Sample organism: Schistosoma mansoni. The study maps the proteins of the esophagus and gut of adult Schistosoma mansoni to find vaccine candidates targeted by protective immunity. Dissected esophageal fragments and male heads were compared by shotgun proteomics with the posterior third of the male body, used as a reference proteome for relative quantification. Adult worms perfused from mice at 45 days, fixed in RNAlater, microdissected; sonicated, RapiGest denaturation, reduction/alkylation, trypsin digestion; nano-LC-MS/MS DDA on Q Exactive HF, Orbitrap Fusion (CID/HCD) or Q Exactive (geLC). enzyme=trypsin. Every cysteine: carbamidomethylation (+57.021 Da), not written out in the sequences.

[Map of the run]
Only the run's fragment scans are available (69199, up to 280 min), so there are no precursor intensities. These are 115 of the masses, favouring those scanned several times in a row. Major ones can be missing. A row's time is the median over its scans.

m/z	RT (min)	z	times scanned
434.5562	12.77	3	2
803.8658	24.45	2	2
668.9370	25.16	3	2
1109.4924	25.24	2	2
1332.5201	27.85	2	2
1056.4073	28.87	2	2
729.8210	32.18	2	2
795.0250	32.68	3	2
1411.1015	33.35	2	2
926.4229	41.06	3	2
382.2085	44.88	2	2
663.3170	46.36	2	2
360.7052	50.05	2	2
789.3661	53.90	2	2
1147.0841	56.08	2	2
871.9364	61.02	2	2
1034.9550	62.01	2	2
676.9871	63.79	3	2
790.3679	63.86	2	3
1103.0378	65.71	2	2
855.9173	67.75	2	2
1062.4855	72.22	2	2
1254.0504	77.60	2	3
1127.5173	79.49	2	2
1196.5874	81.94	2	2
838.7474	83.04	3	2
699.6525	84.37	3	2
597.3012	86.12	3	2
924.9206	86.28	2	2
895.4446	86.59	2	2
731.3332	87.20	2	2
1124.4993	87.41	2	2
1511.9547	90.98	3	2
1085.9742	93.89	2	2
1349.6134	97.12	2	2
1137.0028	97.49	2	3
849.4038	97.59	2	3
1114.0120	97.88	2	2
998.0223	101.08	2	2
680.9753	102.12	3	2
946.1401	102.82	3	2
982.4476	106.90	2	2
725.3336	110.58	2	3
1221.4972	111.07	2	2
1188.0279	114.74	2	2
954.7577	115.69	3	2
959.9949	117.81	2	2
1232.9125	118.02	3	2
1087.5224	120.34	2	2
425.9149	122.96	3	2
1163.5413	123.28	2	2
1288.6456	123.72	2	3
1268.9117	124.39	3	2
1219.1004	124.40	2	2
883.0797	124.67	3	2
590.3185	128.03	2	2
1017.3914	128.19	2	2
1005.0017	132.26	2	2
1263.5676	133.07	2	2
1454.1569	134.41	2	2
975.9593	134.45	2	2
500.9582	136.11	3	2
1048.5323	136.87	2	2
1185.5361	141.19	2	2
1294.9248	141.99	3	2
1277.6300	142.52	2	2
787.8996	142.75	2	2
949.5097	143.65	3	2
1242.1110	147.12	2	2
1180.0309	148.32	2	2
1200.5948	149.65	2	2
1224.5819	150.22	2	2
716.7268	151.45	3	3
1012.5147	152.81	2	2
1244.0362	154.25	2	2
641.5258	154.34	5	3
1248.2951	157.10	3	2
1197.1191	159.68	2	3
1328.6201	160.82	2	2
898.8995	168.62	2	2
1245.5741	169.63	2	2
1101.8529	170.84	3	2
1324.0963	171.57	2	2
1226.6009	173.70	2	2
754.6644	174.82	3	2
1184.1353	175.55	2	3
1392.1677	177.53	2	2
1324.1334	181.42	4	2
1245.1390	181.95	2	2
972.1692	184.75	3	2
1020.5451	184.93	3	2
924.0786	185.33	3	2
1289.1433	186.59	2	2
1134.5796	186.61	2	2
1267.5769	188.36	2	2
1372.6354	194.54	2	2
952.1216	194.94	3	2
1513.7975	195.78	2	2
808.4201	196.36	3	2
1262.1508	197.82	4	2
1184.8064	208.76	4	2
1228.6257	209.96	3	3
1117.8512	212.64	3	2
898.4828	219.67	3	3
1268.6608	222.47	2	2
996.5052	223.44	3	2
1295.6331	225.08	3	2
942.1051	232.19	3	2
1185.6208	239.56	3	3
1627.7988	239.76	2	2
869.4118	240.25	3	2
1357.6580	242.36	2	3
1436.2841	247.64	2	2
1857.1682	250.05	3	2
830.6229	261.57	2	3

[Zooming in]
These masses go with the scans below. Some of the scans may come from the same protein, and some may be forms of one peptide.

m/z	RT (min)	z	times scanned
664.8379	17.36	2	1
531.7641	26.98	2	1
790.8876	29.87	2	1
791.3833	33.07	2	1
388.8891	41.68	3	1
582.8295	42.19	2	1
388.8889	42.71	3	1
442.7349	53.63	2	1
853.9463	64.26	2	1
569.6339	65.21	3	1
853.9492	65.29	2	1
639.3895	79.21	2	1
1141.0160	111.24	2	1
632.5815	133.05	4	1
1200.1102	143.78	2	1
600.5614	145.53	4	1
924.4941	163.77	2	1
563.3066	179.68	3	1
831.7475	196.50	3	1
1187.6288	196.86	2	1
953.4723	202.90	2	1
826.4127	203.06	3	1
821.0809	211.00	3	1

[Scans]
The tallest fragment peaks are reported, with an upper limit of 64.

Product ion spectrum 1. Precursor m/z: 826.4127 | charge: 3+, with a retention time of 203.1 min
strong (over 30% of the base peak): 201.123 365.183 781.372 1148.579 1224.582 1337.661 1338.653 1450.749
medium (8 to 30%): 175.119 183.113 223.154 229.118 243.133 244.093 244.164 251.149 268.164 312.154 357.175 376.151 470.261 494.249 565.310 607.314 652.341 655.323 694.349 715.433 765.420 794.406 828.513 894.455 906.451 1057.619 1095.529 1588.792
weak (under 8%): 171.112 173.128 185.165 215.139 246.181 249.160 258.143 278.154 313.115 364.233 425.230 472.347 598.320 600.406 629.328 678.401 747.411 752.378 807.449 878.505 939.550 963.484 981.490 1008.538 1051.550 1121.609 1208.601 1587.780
Top hit: DLM(ox)SGTGVIHIIENSISSLESMK
How sure: very high, 99%
From: Transforming growth factor-beta-induced protein ig-h3 (A0A3Q0KT37)
Fragment matches:
| m/z | ion |
|---|---|
| 278.154 | y2 |
| 365.183 | y3 |
| 607.314 | y5 |
| 694.349 | y6 |
| 781.372 | y7 |
| 894.455 | y8 |
| 981.490 | y9 |
| 1095.529 | y10 |
| 1224.582 | y11 |
| 1337.661 | y12 |
| 1450.749 | y13 |
| 1587.780 | y14 |
| 794.406 | y14++ |
| 1051.550 | y20++ |
| 229.118 | b2 |
| 376.151 | b3 |
| 963.484 | y9-H2O |
| 312.154 | b3-CH4SO |
| 201.123 | a2 |
| 215.139 | internal-IE-CO |
| 223.154 | internal-IH-CO |
| 243.133 | internal-IE |
| 244.093 | internal-EN |
| 251.149 | internal-IH |
| 258.143 | internal-TGV |
| 357.175 | internal-IEN |
| 364.233 | internal-IHI |
| 470.261 | internal-IIEN |
| 1338.653 | y12 isotope |

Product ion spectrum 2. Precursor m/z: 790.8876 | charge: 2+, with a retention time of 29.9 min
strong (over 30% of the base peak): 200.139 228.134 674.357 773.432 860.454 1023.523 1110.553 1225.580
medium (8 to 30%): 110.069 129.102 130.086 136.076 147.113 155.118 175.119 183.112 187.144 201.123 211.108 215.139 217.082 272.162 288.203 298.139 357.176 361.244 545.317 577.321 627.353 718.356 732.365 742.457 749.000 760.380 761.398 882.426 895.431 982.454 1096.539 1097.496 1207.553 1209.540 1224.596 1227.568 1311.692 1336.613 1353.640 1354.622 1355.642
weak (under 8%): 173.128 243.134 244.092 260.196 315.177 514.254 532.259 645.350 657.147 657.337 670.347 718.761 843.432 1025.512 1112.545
Top hit: NLENSYSVEQNRK
How sure: very high, 99%
From: Transforming growth factor-beta-induced protein ig-h3 (A0A3Q0KT37)
Fragment matches:
| m/z | ion |
|---|---|
| 147.113 | y1 |
| 545.317 | y4 |
| 674.357 | y5 |
| 773.432 | y6 |
| 860.454 | y7 |
| 1023.523 | y8 |
| 1110.553 | y9 |
| 1224.596 | y10 |
| 1353.640 | y11 |
| 228.134 | b2 |
| 357.176 | b3 |
| 129.102 | y1-H2O |
| 130.086 | y1-NH3 |
| 657.337 | y5-NH3 |
| 843.432 | y7-NH3 |
| 1336.613 | y11-NH3 |
| 211.108 | b2-NH3 |
| 200.139 | a2 |
| 215.139 | internal-LE-CO |
| 243.134 | internal-LE |
| 244.092 | internal-EN |
| 136.076 | imm Y |

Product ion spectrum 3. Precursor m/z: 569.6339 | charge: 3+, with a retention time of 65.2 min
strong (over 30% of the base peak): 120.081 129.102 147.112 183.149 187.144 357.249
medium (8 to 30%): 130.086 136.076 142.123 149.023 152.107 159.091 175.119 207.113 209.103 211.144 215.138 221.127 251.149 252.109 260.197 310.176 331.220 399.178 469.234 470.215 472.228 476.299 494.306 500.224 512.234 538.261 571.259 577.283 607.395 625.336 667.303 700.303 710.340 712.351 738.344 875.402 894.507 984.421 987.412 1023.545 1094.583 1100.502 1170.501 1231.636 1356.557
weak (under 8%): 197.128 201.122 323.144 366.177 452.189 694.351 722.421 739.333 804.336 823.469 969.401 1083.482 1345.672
Top hit: LTFNHAEATDLHPIK
How sure: very high, 99%
From: Transforming growth factor-beta-induced protein ig-h3 (A0A3Q0KT37)
Fragment matches:
| m/z | ion |
|---|---|
| 147.112 | y1 |
| 260.197 | y2 |
| 357.249 | y3 |
| 494.306 | y4 |
| 607.395 | y5 |
| 722.421 | y6 |
| 823.469 | y7 |
| 894.507 | y8 |
| 1023.545 | y9 |
| 1094.583 | y10 |
| 1231.636 | y11 |
| 1345.672 | y12 |
| 215.138 | b2 |
| 1100.502 | b10 |
| 129.102 | y1-H2O |
| 130.086 | y1-NH3 |
| 476.299 | y4-H2O |
| 197.128 | b2-H2O |
| 1083.482 | b10-NH3 |
| 667.303 | b12-NH3++ |
| 187.144 | a2 |
| 183.149 | internal-PI-CO |
| 209.103 | internal-HA |
| 211.144 | internal-PI |
| 251.149 | internal-LH |
| 252.109 | internal-NH |
| 323.144 | internal-NHA |
| 366.177 | internal-DLH |
| 399.178 | internal-FNH |
| 452.189 | internal-NHAE |
| 470.215 | internal-FNHA |
| 500.224 | internal-TFNH |
| 120.081 | imm F |

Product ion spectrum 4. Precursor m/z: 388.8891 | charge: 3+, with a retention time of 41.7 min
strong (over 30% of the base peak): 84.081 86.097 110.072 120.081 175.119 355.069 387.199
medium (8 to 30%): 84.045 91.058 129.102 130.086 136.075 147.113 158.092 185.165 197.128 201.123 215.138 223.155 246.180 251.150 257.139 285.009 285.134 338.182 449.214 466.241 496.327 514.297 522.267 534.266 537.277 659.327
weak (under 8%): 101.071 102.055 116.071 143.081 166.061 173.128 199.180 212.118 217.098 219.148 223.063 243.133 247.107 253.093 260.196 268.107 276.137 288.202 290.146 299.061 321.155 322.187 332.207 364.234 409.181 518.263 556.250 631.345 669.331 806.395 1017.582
Top hit: FHDGVIHIVK
How sure: very high, 99%
From: Transforming growth factor-beta-induced protein ig-h3 (A0A3Q0KT37)
Fragment matches:
| m/z | ion |
|---|---|
| 147.113 | y1 |
| 246.180 | y2 |
| 496.327 | y4 |
| 1017.582 | y9 |
| 285.134 | b2 |
| 556.250 | b5 |
| 669.331 | b6 |
| 806.395 | b7 |
| 129.102 | y1-H2O |
| 130.086 | y1-NH3 |
| 257.139 | a2 |
| 364.234 | internal-IHI |
| 409.181 | internal-HDGV |
| 84.081 | imm K-NH3 |
| 86.097 | imm L/I |
| 110.072 | imm H |
| 120.081 | imm F |

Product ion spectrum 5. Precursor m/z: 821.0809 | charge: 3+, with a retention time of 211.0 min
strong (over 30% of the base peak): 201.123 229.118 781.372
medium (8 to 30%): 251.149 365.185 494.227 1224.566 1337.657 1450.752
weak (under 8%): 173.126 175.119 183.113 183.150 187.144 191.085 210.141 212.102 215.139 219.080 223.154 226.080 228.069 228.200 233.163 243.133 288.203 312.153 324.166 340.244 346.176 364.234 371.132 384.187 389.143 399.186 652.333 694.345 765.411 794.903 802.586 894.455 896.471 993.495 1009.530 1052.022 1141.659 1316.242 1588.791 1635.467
Relative to scan 1, this peptide measures about 16.00 Da lighter. Recurring here: scan 1's b2, y3, y6, y7, y8, y11, y12 and y13.
Top hit: DLMSGTGVIHIIENSISSLESMK
How sure: high, 90%
From: Transforming growth factor-beta-induced protein ig-h3 (A0A3Q0KT37)
Fragment matches:
| m/z | ion |
|---|---|
| 365.185 | y3 |
| 494.227 | y4 |
| 694.345 | y6 |
| 781.372 | y7 |
| 894.455 | y8 |
| 1224.566 | y11 |
| 1337.657 | y12 |
| 1450.752 | y13 |
| 229.118 | b2 |
| 201.123 | a2 |
| 191.085 | internal-MS-CO |
| 215.139 | internal-IE-CO |
| 219.080 | internal-MS |
| 223.154 | internal-IH-CO |
| 243.133 | internal-IE |
| 251.149 | internal-IH |
| 364.234 | internal-IHI |

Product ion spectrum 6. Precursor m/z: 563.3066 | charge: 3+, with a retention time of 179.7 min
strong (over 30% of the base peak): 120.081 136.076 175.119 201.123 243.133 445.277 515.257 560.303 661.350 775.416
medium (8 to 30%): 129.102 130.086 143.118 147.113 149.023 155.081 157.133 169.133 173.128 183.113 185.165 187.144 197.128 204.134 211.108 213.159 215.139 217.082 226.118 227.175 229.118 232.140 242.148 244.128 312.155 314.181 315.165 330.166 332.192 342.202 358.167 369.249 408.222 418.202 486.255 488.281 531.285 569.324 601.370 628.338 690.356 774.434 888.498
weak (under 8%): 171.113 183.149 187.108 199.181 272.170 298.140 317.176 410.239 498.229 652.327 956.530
Top hit: GSVLEVESLLTDLQGK
How sure: very high, 99%
From: Transforming growth factor-beta-induced protein ig-h3 (A0A3Q0KT37)
Fragment matches:
| m/z | ion |
|---|---|
| 147.113 | y1 |
| 204.134 | y2 |
| 332.192 | y3 |
| 445.277 | y4 |
| 560.303 | y5 |
| 661.350 | y6 |
| 774.434 | y7 |
| 244.128 | b3 |
| 486.255 | b5 |
| 129.102 | y1-H2O |
| 130.086 | y1-NH3 |
| 187.108 | y2-NH3 |
| 314.181 | y3-H2O |
| 315.165 | y3-NH3 |
| 226.118 | b3-H2O |
| 312.155 | internal-ESL-H2O |
| 330.166 | internal-ESL |
| 342.202 | internal-VLE |

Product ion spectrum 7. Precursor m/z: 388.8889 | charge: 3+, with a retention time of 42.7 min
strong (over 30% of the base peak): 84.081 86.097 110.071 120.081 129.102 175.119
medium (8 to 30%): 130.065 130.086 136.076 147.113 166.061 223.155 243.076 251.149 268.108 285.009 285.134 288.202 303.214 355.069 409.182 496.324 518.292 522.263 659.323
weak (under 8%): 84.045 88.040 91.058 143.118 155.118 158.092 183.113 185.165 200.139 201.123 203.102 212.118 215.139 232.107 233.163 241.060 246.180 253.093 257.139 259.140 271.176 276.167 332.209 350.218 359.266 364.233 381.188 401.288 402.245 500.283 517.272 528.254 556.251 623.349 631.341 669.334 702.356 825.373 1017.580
The same precursor as scan 4. Recurring here: that scan's b2, b5, b6, y1, y2, y4 and y9.
Top hit: FHDGVIHIVK
How sure: very high, 99%
From: Transforming growth factor-beta-induced protein ig-h3 (A0A3Q0KT37)
Fragment matches:
| m/z | ion |
|---|---|
| 147.113 | y1 |
| 246.180 | y2 |
| 359.266 | y3 |
| 496.324 | y4 |
| 1017.580 | y9 |
| 285.134 | b2 |
| 556.251 | b5 |
| 669.334 | b6 |
| 129.102 | y1-H2O |
| 130.086 | y1-NH3 |
| 257.139 | a2 |
| 528.254 | a5 |
| 223.155 | internal-IH-CO |
| 251.149 | internal-IH |
| 253.093 | internal-HD |
| 350.218 | internal-VIH |
| 364.233 | internal-IHI |
| 409.182 | internal-HDGV |
| 84.081 | imm K-NH3 |
| 86.097 | imm L/I |
| 88.040 | imm D |
| 110.071 | imm H |
| 120.081 | imm F |

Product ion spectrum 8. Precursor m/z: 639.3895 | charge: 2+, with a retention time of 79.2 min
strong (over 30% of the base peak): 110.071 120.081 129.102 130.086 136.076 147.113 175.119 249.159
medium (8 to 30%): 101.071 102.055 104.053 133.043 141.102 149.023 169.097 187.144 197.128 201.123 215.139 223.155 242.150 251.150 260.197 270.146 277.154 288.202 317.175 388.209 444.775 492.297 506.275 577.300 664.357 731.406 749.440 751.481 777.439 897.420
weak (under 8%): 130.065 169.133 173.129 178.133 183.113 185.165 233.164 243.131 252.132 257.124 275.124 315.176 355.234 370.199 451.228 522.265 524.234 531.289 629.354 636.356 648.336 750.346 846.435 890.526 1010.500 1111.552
Top hit: LYLHHLLQIK
How sure: very high, 99%
From: Transforming growth factor-beta-induced protein ig-h3 (A0A3Q0KT37)
Fragment matches:
| m/z | ion |
|---|---|
| 147.113 | y1 |
| 260.197 | y2 |
| 751.481 | y6 |
| 444.775 | y7++ |
| 277.154 | b2 |
| 664.357 | b5 |
| 777.439 | b6 |
| 890.526 | b7 |
| 129.102 | y1-H2O |
| 130.086 | y1-NH3 |
| 249.159 | a2 |
| 636.356 | a5 |
| 749.440 | a6 |
| 355.234 | internal-LLQ |
| 388.209 | internal-LHH |
| 101.071 | imm Q |
| 110.071 | imm H |
| 136.076 | imm Y |

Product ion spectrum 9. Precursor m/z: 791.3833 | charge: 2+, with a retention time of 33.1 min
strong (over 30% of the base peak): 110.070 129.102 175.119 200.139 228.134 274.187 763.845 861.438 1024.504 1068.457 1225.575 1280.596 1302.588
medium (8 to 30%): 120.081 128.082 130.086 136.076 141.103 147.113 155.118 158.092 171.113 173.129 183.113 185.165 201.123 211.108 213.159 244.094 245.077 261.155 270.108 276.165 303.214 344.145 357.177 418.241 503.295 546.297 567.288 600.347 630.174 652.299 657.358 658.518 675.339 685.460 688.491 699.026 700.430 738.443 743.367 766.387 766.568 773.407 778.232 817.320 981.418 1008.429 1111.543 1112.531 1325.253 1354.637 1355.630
Relative to scan 2, this peptide measures about 0.99 Da heavier. Shared peaks include that scan's b2, b3 and y1. Shifted by that mass: that scan's y4 to 546.297, y5 to 675.339, y7 to 861.438, y8 to 1024.504, y9 to 1111.543.
Top hit: NLENSYSVEQN(deam)RK
How sure: high, 95%
From: Transforming growth factor-beta-induced protein ig-h3 (A0A3Q0KT37)
Fragment matches:
| m/z | ion |
|---|---|
| 147.113 | y1 |
| 303.214 | y2 |
| 418.241 | y3 |
| 546.297 | y4 |
| 675.339 | y5 |
| 861.438 | y7 |
| 1024.504 | y8 |
| 1111.543 | y9 |
| 1225.575 | y10 |
| 1354.637 | y11 |
| 228.134 | b2 |
| 357.177 | b3 |
| 129.102 | y1-H2O |
| 130.086 | y1-NH3 |
| 211.108 | b2-NH3 |
| 200.139 | a2 |
| 136.076 | imm Y |
| 1355.630 | y11 isotope |

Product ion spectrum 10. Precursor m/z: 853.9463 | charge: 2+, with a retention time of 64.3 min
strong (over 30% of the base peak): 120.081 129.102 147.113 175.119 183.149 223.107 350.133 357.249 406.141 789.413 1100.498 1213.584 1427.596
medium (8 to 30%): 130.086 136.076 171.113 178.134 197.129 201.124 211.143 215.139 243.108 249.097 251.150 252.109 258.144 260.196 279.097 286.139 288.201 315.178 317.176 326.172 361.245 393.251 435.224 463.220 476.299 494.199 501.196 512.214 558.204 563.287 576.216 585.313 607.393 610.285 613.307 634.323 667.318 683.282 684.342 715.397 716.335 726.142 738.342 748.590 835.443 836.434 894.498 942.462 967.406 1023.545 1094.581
The same neutral mass as scan 3, at another charge. The peaks in common include scan 3's b10, y1, y2, y3, y5, y8, y9 and y10.
Top hit: LTFNHAEATDLHPIK
How sure: very high, 99%
From: Transforming growth factor-beta-induced protein ig-h3 (A0A3Q0KT37)
Fragment matches:
| m/z | ion |
|---|---|
| 147.113 | y1 |
| 260.196 | y2 |
| 357.249 | y3 |
| 607.393 | y5 |
| 894.498 | y8 |
| 1023.545 | y9 |
| 1094.581 | y10 |
| 215.139 | b2 |
| 613.307 | b5 |
| 684.342 | b6 |
| 1100.498 | b10 |
| 1213.584 | b11 |
| 129.102 | y1-H2O |
| 130.086 | y1-NH3 |
| 476.299 | y4-H2O |
| 197.129 | b2-H2O |
| 667.318 | b6-NH3 |
| 585.313 | a5 |
| 120.081 | imm F |

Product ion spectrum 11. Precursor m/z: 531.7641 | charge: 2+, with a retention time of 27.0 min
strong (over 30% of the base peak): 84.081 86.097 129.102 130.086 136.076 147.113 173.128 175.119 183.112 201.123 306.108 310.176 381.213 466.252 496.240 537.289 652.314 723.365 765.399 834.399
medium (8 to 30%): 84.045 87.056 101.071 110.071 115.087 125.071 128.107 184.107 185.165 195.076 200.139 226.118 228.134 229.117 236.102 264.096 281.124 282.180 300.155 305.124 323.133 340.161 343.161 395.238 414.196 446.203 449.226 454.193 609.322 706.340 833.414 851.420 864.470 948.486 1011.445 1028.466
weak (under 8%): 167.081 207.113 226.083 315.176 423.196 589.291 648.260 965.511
Top hit: NPQNIDAYK
How sure: very high, 99%
From: Transforming growth factor-beta-induced protein ig-h3 (A0A3Q0KT37)
Fragment matches:
| m/z | ion |
|---|---|
| 147.113 | y1 |
| 310.176 | y2 |
| 381.213 | y3 |
| 496.240 | y4 |
| 609.322 | y5 |
| 723.365 | y6 |
| 851.420 | y7 |
| 948.486 | y8 |
| 340.161 | b3 |
| 129.102 | y1-H2O |
| 130.086 | y1-NH3 |
| 706.340 | y6-NH3 |
| 833.414 | y7-H2O |
| 834.399 | y7-NH3 |
| 195.076 | b2-NH3 |
| 323.133 | b3-NH3 |
| 87.056 | a1 |
| 184.107 | a2 |
| 300.155 | internal-IDA |
| 343.161 | internal-NID |
| 414.196 | internal-NIDA |
| 84.045 | imm Q-NH3 |
| 84.081 | imm K-NH3 |
| 86.097 | imm L/I |
| 101.071 | imm Q |
| 136.076 | imm Y |

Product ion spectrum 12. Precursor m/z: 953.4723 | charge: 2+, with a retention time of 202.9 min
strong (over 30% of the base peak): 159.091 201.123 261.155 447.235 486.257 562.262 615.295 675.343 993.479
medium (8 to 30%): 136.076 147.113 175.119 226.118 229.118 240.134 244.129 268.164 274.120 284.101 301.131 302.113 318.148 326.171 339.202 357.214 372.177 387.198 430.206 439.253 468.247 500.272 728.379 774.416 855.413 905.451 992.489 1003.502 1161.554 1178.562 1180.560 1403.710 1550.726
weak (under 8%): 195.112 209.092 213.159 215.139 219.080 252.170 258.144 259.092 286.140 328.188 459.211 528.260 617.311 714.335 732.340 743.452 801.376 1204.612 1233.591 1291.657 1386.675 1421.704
Top hit: DLKEELWSMVIDWNK
How sure: very high, 99%
From: Transforming growth factor-beta-induced protein ig-h3 (A0A3Q0KT37)
Fragment matches:
| m/z | ion |
|---|---|
| 147.113 | y1 |
| 261.155 | y2 |
| 447.235 | y3 |
| 562.262 | y4 |
| 675.343 | y5 |
| 774.416 | y6 |
| 905.451 | y7 |
| 992.489 | y8 |
| 1178.562 | y9 |
| 1291.657 | y10 |
| 229.118 | b2 |
| 357.214 | b3 |
| 486.257 | b4 |
| 615.295 | b5 |
| 728.379 | b6 |
| 244.129 | y2-NH3 |
| 430.206 | y3-NH3 |
| 1161.554 | y9-NH3 |
| 339.202 | b3-H2O |
| 468.247 | b4-H2O |
| 201.123 | a2 |
| 213.159 | internal-VI |
| 219.080 | internal-SM |
| 240.134 | internal-KE-H2O |
| 258.144 | internal-KE |
| 259.092 | internal-EE |
| 274.120 | internal-WS |
| 301.131 | internal-WN |
| 302.113 | internal-DW |
| 318.148 | internal-SMV |
| 328.188 | internal-VID |
| 372.177 | internal-EEL |
| 500.272 | internal-LKEE |
| 159.091 | imm W |

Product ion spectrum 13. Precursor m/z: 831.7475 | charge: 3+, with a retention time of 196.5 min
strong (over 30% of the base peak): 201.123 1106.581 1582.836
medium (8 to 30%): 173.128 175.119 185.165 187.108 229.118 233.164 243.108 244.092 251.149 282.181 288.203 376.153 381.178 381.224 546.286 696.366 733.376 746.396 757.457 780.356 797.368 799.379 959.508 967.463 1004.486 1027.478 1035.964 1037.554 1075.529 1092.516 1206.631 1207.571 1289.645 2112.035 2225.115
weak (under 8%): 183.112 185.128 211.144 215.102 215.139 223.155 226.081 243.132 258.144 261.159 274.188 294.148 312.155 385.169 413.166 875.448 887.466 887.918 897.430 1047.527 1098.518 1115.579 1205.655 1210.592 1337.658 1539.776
Relative to scan 1, the neutral mass is about 16.00 Da heavier. The peaks in common include that scan's b2 and b3. Moved by the same mass: that scan's y3 to 381.178, y7 to 797.368.
Top hit: DLM(ox)SGTGVIHIIENSISSLESM(ox)K
How sure: high, 90%
From: Transforming growth factor-beta-induced protein ig-h3 (A0A3Q0KT37)
Fragment matches:
| m/z | ion |
|---|---|
| 294.148 | y2 |
| 381.178 | y3 |
| 312.155 | y5++ |
| 797.368 | y7 |
| 229.118 | b2 |
| 376.153 | b3 |
| 1027.478 | b10 |
| 1047.527 | y10-CH4SO |
| 1289.645 | y12-CH4SO |
| 201.123 | a2 |

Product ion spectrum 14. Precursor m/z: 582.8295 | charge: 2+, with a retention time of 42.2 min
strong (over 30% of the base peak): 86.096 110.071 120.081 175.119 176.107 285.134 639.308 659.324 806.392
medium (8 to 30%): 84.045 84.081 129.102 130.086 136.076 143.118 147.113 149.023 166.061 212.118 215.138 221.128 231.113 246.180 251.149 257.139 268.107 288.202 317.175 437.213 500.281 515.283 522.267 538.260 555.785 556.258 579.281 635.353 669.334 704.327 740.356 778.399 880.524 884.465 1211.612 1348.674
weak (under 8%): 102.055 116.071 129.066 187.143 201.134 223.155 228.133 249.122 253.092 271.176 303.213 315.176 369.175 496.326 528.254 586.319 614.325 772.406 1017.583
Same neutral mass as scan 7, in a different charge state. Recurring here: that scan's b2, b6, y1, y2, y4 and y9.
Top hit: FHDGVIHIVK
How sure: very high, 99%
From: Transforming growth factor-beta-induced protein ig-h3 (A0A3Q0KT37)
Fragment matches:
| m/z | ion |
|---|---|
| 147.113 | y1 |
| 246.180 | y2 |
| 496.326 | y4 |
| 880.524 | y8 |
| 1017.583 | y9 |
| 285.134 | b2 |
| 669.334 | b6 |
| 806.392 | b7 |
| 129.102 | y1-H2O |
| 130.086 | y1-NH3 |
| 257.139 | a2 |
| 778.399 | a7 |
| 223.155 | internal-IH-CO |
| 251.149 | internal-IH |
| 253.092 | internal-HD |
| 84.081 | imm K-NH3 |
| 86.096 | imm L/I |
| 110.071 | imm H |
| 120.081 | imm F |

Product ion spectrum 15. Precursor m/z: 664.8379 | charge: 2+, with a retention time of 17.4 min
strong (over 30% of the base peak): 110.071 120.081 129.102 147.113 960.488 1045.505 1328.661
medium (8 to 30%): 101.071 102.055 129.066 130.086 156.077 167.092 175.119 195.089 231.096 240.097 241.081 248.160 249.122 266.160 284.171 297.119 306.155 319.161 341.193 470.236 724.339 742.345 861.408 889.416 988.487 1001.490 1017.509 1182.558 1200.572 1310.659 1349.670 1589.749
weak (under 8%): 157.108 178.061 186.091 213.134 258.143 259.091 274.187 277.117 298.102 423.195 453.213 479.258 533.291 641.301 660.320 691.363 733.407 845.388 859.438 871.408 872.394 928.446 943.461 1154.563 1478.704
Top hit: RTPDGNTFVGHK
How sure: very high, 99%
From: Transforming growth factor-beta-induced protein ig-h3 (A0A3Q0KT37)
Fragment matches:
| m/z | ion |
|---|---|
| 147.113 | y1 |
| 284.171 | y2 |
| 341.193 | y3 |
| 859.438 | y8 |
| 470.236 | b4 |
| 641.301 | b6 |
| 742.345 | b7 |
| 889.416 | b8 |
| 988.487 | b9 |
| 1045.505 | b10 |
| 1182.558 | b11 |
| 129.102 | y1-H2O |
| 130.086 | y1-NH3 |
| 266.160 | y2-H2O |
| 1154.563 | y11-H2O |
| 453.213 | b4-NH3 |
| 724.339 | b7-H2O |
| 871.408 | b8-H2O |
| 872.394 | b8-NH3 |
| 960.488 | a9 |
| 1017.509 | a10 |
| 1328.661 | precursor |
| 167.092 | internal-GH-CO |
| 195.089 | internal-GH |
| 249.122 | internal-TF |
| 110.071 | imm H |
| 120.081 | imm F |

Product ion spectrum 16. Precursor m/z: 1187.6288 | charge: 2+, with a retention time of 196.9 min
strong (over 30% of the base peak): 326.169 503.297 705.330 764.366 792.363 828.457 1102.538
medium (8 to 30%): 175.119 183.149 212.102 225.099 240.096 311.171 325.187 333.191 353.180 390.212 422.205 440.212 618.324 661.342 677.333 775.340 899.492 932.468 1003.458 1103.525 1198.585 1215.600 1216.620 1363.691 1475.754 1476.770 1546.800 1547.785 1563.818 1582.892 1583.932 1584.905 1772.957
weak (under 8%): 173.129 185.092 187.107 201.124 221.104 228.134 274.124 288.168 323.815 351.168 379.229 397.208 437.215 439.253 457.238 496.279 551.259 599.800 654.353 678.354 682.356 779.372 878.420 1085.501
Top hit: (pyro)-QQLSQHSPNVLFLAPIDLGWK
How sure: very high, 99%
From: Transforming growth factor-beta-induced protein ig-h3 (A0A3Q0KT37)
Fragment matches:
| m/z | ion |
|---|---|
| 333.191 | y2 |
| 390.212 | y3 |
| 503.297 | y4 |
| 618.324 | y5 |
| 828.457 | y7 |
| 899.492 | y8 |
| 1582.892 | y14 |
| 240.096 | b2 |
| 353.180 | b3 |
| 440.212 | b4 |
| 705.330 | b6 |
| 792.363 | b7 |
| 1003.458 | b9 |
| 1102.538 | b10 |
| 1215.600 | b11 |
| 1475.754 | b13 |
| 1546.800 | b14 |
| 422.205 | b4-H2O |
| 775.340 | b7-NH3 |
| 1085.501 | b10-NH3 |
| 1198.585 | b11-NH3 |
| 599.800 | b11-NH3++ |
| 212.102 | a2 |
| 325.187 | a3 |
| 677.333 | a6 |
| 764.366 | a7 |
| 173.129 | internal-LS-CO |
| 185.092 | internal-SP |
| 201.124 | internal-LS |
| 225.099 | internal-HS |
| 311.171 | internal-PNV |
| 326.169 | internal-PID |
| 397.208 | internal-APID |
| 439.253 | internal-PIDL |
| 457.238 | internal-QLSQ |
| 682.356 | internal-PIDLGW |
| 1476.770 | b13 isotope |

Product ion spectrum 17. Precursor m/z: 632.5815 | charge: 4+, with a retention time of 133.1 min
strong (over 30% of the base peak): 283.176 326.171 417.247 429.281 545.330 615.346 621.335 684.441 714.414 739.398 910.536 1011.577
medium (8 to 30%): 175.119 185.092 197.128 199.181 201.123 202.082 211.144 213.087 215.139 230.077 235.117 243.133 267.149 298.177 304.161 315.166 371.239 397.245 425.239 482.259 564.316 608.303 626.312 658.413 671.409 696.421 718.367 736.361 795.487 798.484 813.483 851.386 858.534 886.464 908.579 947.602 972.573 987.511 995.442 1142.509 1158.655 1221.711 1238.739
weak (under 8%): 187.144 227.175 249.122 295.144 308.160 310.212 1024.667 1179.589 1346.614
Top hit: KLLQLHTIPHGFFGSDDGFIER
How sure: very high, 99%
From: Transforming growth factor-beta-induced protein ig-h3 (A0A3Q0KT37)
Fragment matches:
| m/z | ion |
|---|---|
| 175.119 | y1 |
| 304.161 | y2 |
| 417.247 | y3 |
| 564.316 | y4 |
| 621.335 | y5 |
| 736.361 | y6 |
| 851.386 | y7 |
| 995.442 | y9 |
| 1142.509 | y10 |
| 947.602 | b8 |
| 1238.739 | b11 |
| 1221.711 | b11-NH3 |

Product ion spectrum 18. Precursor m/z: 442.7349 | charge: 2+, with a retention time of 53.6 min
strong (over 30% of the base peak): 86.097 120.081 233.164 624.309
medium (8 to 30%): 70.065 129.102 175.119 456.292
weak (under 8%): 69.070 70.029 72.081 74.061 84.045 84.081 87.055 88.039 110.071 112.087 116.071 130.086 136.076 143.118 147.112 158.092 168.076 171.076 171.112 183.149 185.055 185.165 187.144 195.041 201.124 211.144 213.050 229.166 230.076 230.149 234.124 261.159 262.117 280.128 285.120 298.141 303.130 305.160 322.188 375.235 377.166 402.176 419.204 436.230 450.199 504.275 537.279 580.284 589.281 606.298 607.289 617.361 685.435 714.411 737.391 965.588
Top hit: FISTNFR
How sure: very high, 99%
From: Transforming growth factor-beta-induced protein ig-h3 (A0A3Q0KT37)
Fragment matches:
| m/z | ion |
|---|---|
| 175.119 | y1 |
| 322.188 | y2 |
| 436.230 | y3 |
| 537.279 | y4 |
| 624.309 | y5 |
| 737.391 | y6 |
| 261.159 | b2 |
| 158.092 | y1-NH3 |
| 305.160 | y2-NH3 |
| 419.204 | y3-NH3 |
| 606.298 | y5-H2O |
| 607.289 | y5-NH3 |
| 233.164 | a2 |
| 201.124 | internal-IS |
| 234.124 | internal-NF-CO |
| 262.117 | internal-NF |
| 285.120 | internal-STN-H2O |
| 303.130 | internal-STN |
| 450.199 | internal-STNF |
| 74.061 | imm T |
| 86.097 | imm L/I |
| 87.055 | imm N |
| 112.087 | imm R-NH3 |
| 120.081 | imm F |
Probable second peptide in the scan: AVPLESLR (2+), giving b2 171.112, y3 375.235, y4 504.275, y5 617.361, y6 714.411

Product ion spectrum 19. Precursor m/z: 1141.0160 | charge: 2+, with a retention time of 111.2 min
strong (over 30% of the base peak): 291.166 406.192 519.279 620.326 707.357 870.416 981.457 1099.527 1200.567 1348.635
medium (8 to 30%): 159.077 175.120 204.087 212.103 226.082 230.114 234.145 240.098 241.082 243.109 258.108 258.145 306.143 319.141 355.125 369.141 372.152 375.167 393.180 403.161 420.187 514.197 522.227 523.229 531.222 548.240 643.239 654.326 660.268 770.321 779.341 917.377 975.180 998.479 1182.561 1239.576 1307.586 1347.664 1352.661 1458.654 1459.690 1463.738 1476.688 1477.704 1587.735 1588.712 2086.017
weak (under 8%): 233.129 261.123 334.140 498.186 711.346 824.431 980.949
Top hit: TGFNQEQEFTTQYSTLDGSK
How sure: very high, 99%
From: Transforming growth factor-beta-induced protein ig-h3 (A0A3Q0KT37)
Fragment matches:
| m/z | ion |
|---|---|
| 234.145 | y2 |
| 291.166 | y3 |
| 406.192 | y4 |
| 519.279 | y5 |
| 620.326 | y6 |
| 707.357 | y7 |
| 870.416 | y8 |
| 998.479 | y9 |
| 1099.527 | y10 |
| 1200.567 | y11 |
| 1476.688 | y13 |
| 159.077 | b2 |
| 306.143 | b3 |
| 420.187 | b4 |
| 548.240 | b5 |
| 981.457 | y9-NH3 |
| 1182.561 | y11-H2O |
| 1587.735 | y14-NH3 |
| 403.161 | b4-NH3 |
| 531.222 | b5-NH3 |
| 660.268 | b6-NH3 |
| 212.103 | internal-TQ-H2O |
| 230.114 | internal-TQ |
| 240.098 | internal-QE-H2O |
| 243.109 | internal-NQ |
| 258.108 | internal-QE |
| 319.141 | internal-GFN |
| 372.152 | internal-NQE |
| 375.167 | internal-TQY-H2O |
| 393.180 | internal-TQY |
| 1477.704 | y13 isotope |

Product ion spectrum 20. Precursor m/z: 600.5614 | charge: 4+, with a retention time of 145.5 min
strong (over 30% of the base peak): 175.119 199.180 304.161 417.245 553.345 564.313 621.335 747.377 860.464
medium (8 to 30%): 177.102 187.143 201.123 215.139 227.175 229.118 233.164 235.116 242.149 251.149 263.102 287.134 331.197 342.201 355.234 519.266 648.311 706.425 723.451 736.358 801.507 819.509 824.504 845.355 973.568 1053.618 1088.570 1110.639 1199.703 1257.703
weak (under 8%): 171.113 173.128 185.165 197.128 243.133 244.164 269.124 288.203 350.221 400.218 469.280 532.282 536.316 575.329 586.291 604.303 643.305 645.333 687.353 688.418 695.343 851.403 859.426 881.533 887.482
Relative to scan 17, the neutral mass is about 128.08 Da lighter. The peaks in common include that scan's y1, y2, y3, y4, y5 and y6. Shifted by that mass: that scan's b8 to 819.509 (b7 here), b11 to 1110.639 (b10 here).
Top hit: LLQLHTIPHGFFGSDDGFIER
How sure: very high, 99%
From: Transforming growth factor-beta-induced protein ig-h3 (A0A3Q0KT37)
Fragment matches:
| m/z | ion |
|---|---|
| 175.119 | y1 |
| 304.161 | y2 |
| 417.245 | y3 |
| 564.313 | y4 |
| 621.335 | y5 |
| 736.358 | y6 |
| 227.175 | b2 |
| 355.234 | b3 |
| 706.425 | b6 |
| 819.509 | b7 |
| 1053.618 | b9 |
| 1110.639 | b10 |
| 1257.703 | b11 |
| 287.134 | y2-NH3 |
| 400.218 | y3-NH3 |
| 604.303 | y5-NH3 |
| 688.418 | b6-H2O |
| 199.180 | a2 |
| 187.143 | internal-TI-CO |
| 197.128 | internal-TI-H2O |
| 215.139 | internal-TI |
| 242.149 | internal-LQ |
| 243.133 | internal-IE |
| 251.149 | internal-LH |

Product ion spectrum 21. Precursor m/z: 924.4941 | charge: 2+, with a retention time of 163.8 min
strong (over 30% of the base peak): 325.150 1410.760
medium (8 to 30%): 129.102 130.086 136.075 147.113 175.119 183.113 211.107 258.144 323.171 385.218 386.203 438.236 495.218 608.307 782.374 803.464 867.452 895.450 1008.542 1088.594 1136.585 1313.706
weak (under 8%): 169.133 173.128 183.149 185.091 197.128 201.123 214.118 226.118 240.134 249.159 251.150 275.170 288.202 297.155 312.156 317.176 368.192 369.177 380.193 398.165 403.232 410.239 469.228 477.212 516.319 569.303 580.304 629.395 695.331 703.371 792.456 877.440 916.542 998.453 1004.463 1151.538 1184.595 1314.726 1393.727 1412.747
Top hit: (pyro)-QVNLPPQGDISSLIQQK
How sure: very high, 99%
From: Transforming growth factor-beta-induced protein ig-h3 (A0A3Q0KT37)
Fragment matches:
| m/z | ion |
|---|---|
| 147.113 | y1 |
| 275.170 | y2 |
| 403.232 | y3 |
| 516.319 | y4 |
| 629.395 | y5 |
| 803.464 | y7 |
| 916.542 | y8 |
| 1088.594 | y10 |
| 1313.706 | y12 |
| 1410.760 | y13 |
| 211.107 | b2 |
| 325.150 | b3 |
| 438.236 | b4 |
| 129.102 | y1-H2O |
| 130.086 | y1-NH3 |
| 258.144 | y2-NH3 |
| 385.218 | y3-H2O |
| 386.203 | y3-NH3 |
| 1393.727 | y13-NH3 |
| 183.113 | a2 |
| 297.155 | a3 |
| 410.239 | a4 |
| 173.128 | internal-IS-CO |
| 201.123 | internal-IS |
| 214.118 | internal-VN |
| 226.118 | internal-PQ |
| 323.171 | internal-PPQ |
| 380.193 | internal-PPQG |
| 398.165 | internal-PQGD |
| 495.218 | internal-PPQGD |
| 608.307 | internal-PPQGDI |

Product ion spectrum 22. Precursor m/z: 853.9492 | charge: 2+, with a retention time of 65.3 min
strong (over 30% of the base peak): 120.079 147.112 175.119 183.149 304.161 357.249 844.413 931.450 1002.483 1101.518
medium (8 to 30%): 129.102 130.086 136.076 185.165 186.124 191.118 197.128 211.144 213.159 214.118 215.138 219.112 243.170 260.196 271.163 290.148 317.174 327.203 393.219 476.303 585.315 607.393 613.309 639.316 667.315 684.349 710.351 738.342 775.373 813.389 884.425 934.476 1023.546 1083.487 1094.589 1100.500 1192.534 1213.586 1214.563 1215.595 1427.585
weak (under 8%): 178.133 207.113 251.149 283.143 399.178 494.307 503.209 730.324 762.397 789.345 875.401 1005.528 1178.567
Same neutral mass as scan 3, in a different charge state and at about the same time. Shared peaks include scan 3's b10, y1, y2, y3, y4, y5, y9 and y10.
Top hit: LTFNHAEATDLHPIK
How sure: very high, 99%
From: Transforming growth factor-beta-induced protein ig-h3 (A0A3Q0KT37)
Fragment matches:
| m/z | ion |
|---|---|
| 147.112 | y1 |
| 260.196 | y2 |
| 357.249 | y3 |
| 494.307 | y4 |
| 607.393 | y5 |
| 1023.546 | y9 |
| 1094.589 | y10 |
| 215.138 | b2 |
| 613.309 | b5 |
| 684.349 | b6 |
| 813.389 | b7 |
| 884.425 | b8 |
| 1100.500 | b10 |
| 1213.586 | b11 |
| 129.102 | y1-H2O |
| 130.086 | y1-NH3 |
| 243.170 | y2-NH3 |
| 1005.528 | y9-H2O |
| 197.128 | b2-H2O |
| 667.315 | b6-NH3 |
| 585.315 | a5 |
| 399.178 | internal-FNH |
| 120.079 | imm F |

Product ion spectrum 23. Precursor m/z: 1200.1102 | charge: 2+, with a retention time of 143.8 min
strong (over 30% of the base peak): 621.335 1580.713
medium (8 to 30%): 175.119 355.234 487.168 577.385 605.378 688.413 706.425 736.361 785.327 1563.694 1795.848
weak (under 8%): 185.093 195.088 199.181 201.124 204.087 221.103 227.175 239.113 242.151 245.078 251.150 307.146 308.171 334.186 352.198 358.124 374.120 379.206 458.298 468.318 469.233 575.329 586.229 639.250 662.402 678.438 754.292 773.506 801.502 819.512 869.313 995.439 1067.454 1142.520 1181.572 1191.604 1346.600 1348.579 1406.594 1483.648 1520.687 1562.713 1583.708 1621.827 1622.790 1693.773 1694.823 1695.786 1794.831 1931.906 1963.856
The same neutral mass as scan 20, at another charge, but 2 min earlier. The peaks in common include that scan's b2, b3, b6, b7, y1, y5 and y6.
Top hit: LLQLHTIPHGFFGSDDGFIER
How sure: very high, 99%
From: Transforming growth factor-beta-induced protein ig-h3 (A0A3Q0KT37)
Fragment matches:
| m/z | ion |
|---|---|
| 175.119 | y1 |
| 621.335 | y5 |
| 736.361 | y6 |
| 995.439 | y9 |
| 1142.520 | y10 |
| 1346.600 | y12 |
| 1483.648 | y13 |
| 1580.713 | y14 |
| 1693.773 | y15 |
| 1794.831 | y16 |
| 1931.906 | y17 |
| 227.175 | b2 |
| 355.234 | b3 |
| 468.318 | b4 |
| 605.378 | b5 |
| 706.425 | b6 |
| 819.512 | b7 |
| 1562.713 | y14-H2O |
| 1563.694 | y14-NH3 |
| 688.413 | b6-H2O |
| 801.502 | b7-H2O |
| 199.181 | a2 |
| 577.385 | a5 |
| 1191.604 | precursor-NH3++ |
| 195.088 | internal-HG |
| 221.103 | internal-HT-H2O |
| 239.113 | internal-HT |
| 242.151 | internal-LQ |
| 251.150 | internal-LH |
| 334.186 | internal-LHT-H2O |
| 352.198 | internal-LHT |
| 379.206 | internal-QLH |
| 1795.848 | y16 isotope |

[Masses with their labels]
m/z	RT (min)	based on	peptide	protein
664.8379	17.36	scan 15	RTPDGNTFVGHK	Transforming growth factor-beta-induced protein ig-h3 (A0A3Q0KT37)
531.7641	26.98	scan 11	NPQNIDAYK	Transforming growth factor-beta-induced protein ig-h3 (A0A3Q0KT37)
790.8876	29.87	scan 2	NLENSYSVEQNRK	Transforming growth factor-beta-induced protein ig-h3 (A0A3Q0KT37)
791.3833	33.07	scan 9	NLENSYSVEQN(deam)RK	Transforming growth factor-beta-induced protein ig-h3 (A0A3Q0KT37)
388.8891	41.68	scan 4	FHDGVIHIVK	Transforming growth factor-beta-induced protein ig-h3 (A0A3Q0KT37)
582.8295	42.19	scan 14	FHDGVIHIVK	Transforming growth factor-beta-induced protein ig-h3 (A0A3Q0KT37)
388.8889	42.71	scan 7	FHDGVIHIVK	Transforming growth factor-beta-induced protein ig-h3 (A0A3Q0KT37)
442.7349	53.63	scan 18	FISTNFR	Transforming growth factor-beta-induced protein ig-h3 (A0A3Q0KT37)
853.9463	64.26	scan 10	LTFNHAEATDLHPIK	Transforming growth factor-beta-induced protein ig-h3 (A0A3Q0KT37)
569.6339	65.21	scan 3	LTFNHAEATDLHPIK	Transforming growth factor-beta-induced protein ig-h3 (A0A3Q0KT37)
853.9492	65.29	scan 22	LTFNHAEATDLHPIK	Transforming growth factor-beta-induced protein ig-h3 (A0A3Q0KT37)
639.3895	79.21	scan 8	LYLHHLLQIK	Transforming growth factor-beta-induced protein ig-h3 (A0A3Q0KT37)
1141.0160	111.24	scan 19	TGFNQEQEFTTQYSTLDGSK	Transforming growth factor-beta-induced protein ig-h3 (A0A3Q0KT37)
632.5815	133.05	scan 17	KLLQLHTIPHGFFGSDDGFIER	Transforming growth factor-beta-induced protein ig-h3 (A0A3Q0KT37)
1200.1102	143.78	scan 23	LLQLHTIPHGFFGSDDGFIER	Transforming growth factor-beta-induced protein ig-h3 (A0A3Q0KT37)
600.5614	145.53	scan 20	LLQLHTIPHGFFGSDDGFIER	Transforming growth factor-beta-induced protein ig-h3 (A0A3Q0KT37)
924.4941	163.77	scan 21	(pyro)-QVNLPPQGDISSLIQQK	Transforming growth factor-beta-induced protein ig-h3 (A0A3Q0KT37)
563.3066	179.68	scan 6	GSVLEVESLLTDLQGK	Transforming growth factor-beta-induced protein ig-h3 (A0A3Q0KT37)
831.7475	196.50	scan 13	DLM(ox)SGTGVIHIIENSISSLESM(ox)K	Transforming growth factor-beta-induced protein ig-h3 (A0A3Q0KT37)
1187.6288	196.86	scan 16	(pyro)-QQLSQHSPNVLFLAPIDLGWK	Transforming growth factor-beta-induced protein ig-h3 (A0A3Q0KT37)
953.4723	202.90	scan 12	DLKEELWSMVIDWNK	Transforming growth factor-beta-induced protein ig-h3 (A0A3Q0KT37)
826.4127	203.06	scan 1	DLM(ox)SGTGVIHIIENSISSLESMK	Transforming growth factor-beta-induced protein ig-h3 (A0A3Q0KT37)
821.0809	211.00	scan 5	DLMSGTGVIHIIENSISSLESMK	Transforming growth factor-beta-induced protein ig-h3 (A0A3Q0KT37)

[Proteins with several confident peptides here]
- Scans 1, 2, 3, 4, 5, 6, 7, 8, 9, 10, 11, 12, 13, 14, 15, 16, 17, 18, 19, 20, 21, 22 and 23: 15 peptides of Transforming growth factor-beta-induced protein ig-h3 (A0A3Q0KT37). These scans cover residues 341-363, 428-466, 482-523, 533-560, 563-612 and 620-646 of its 667 residues.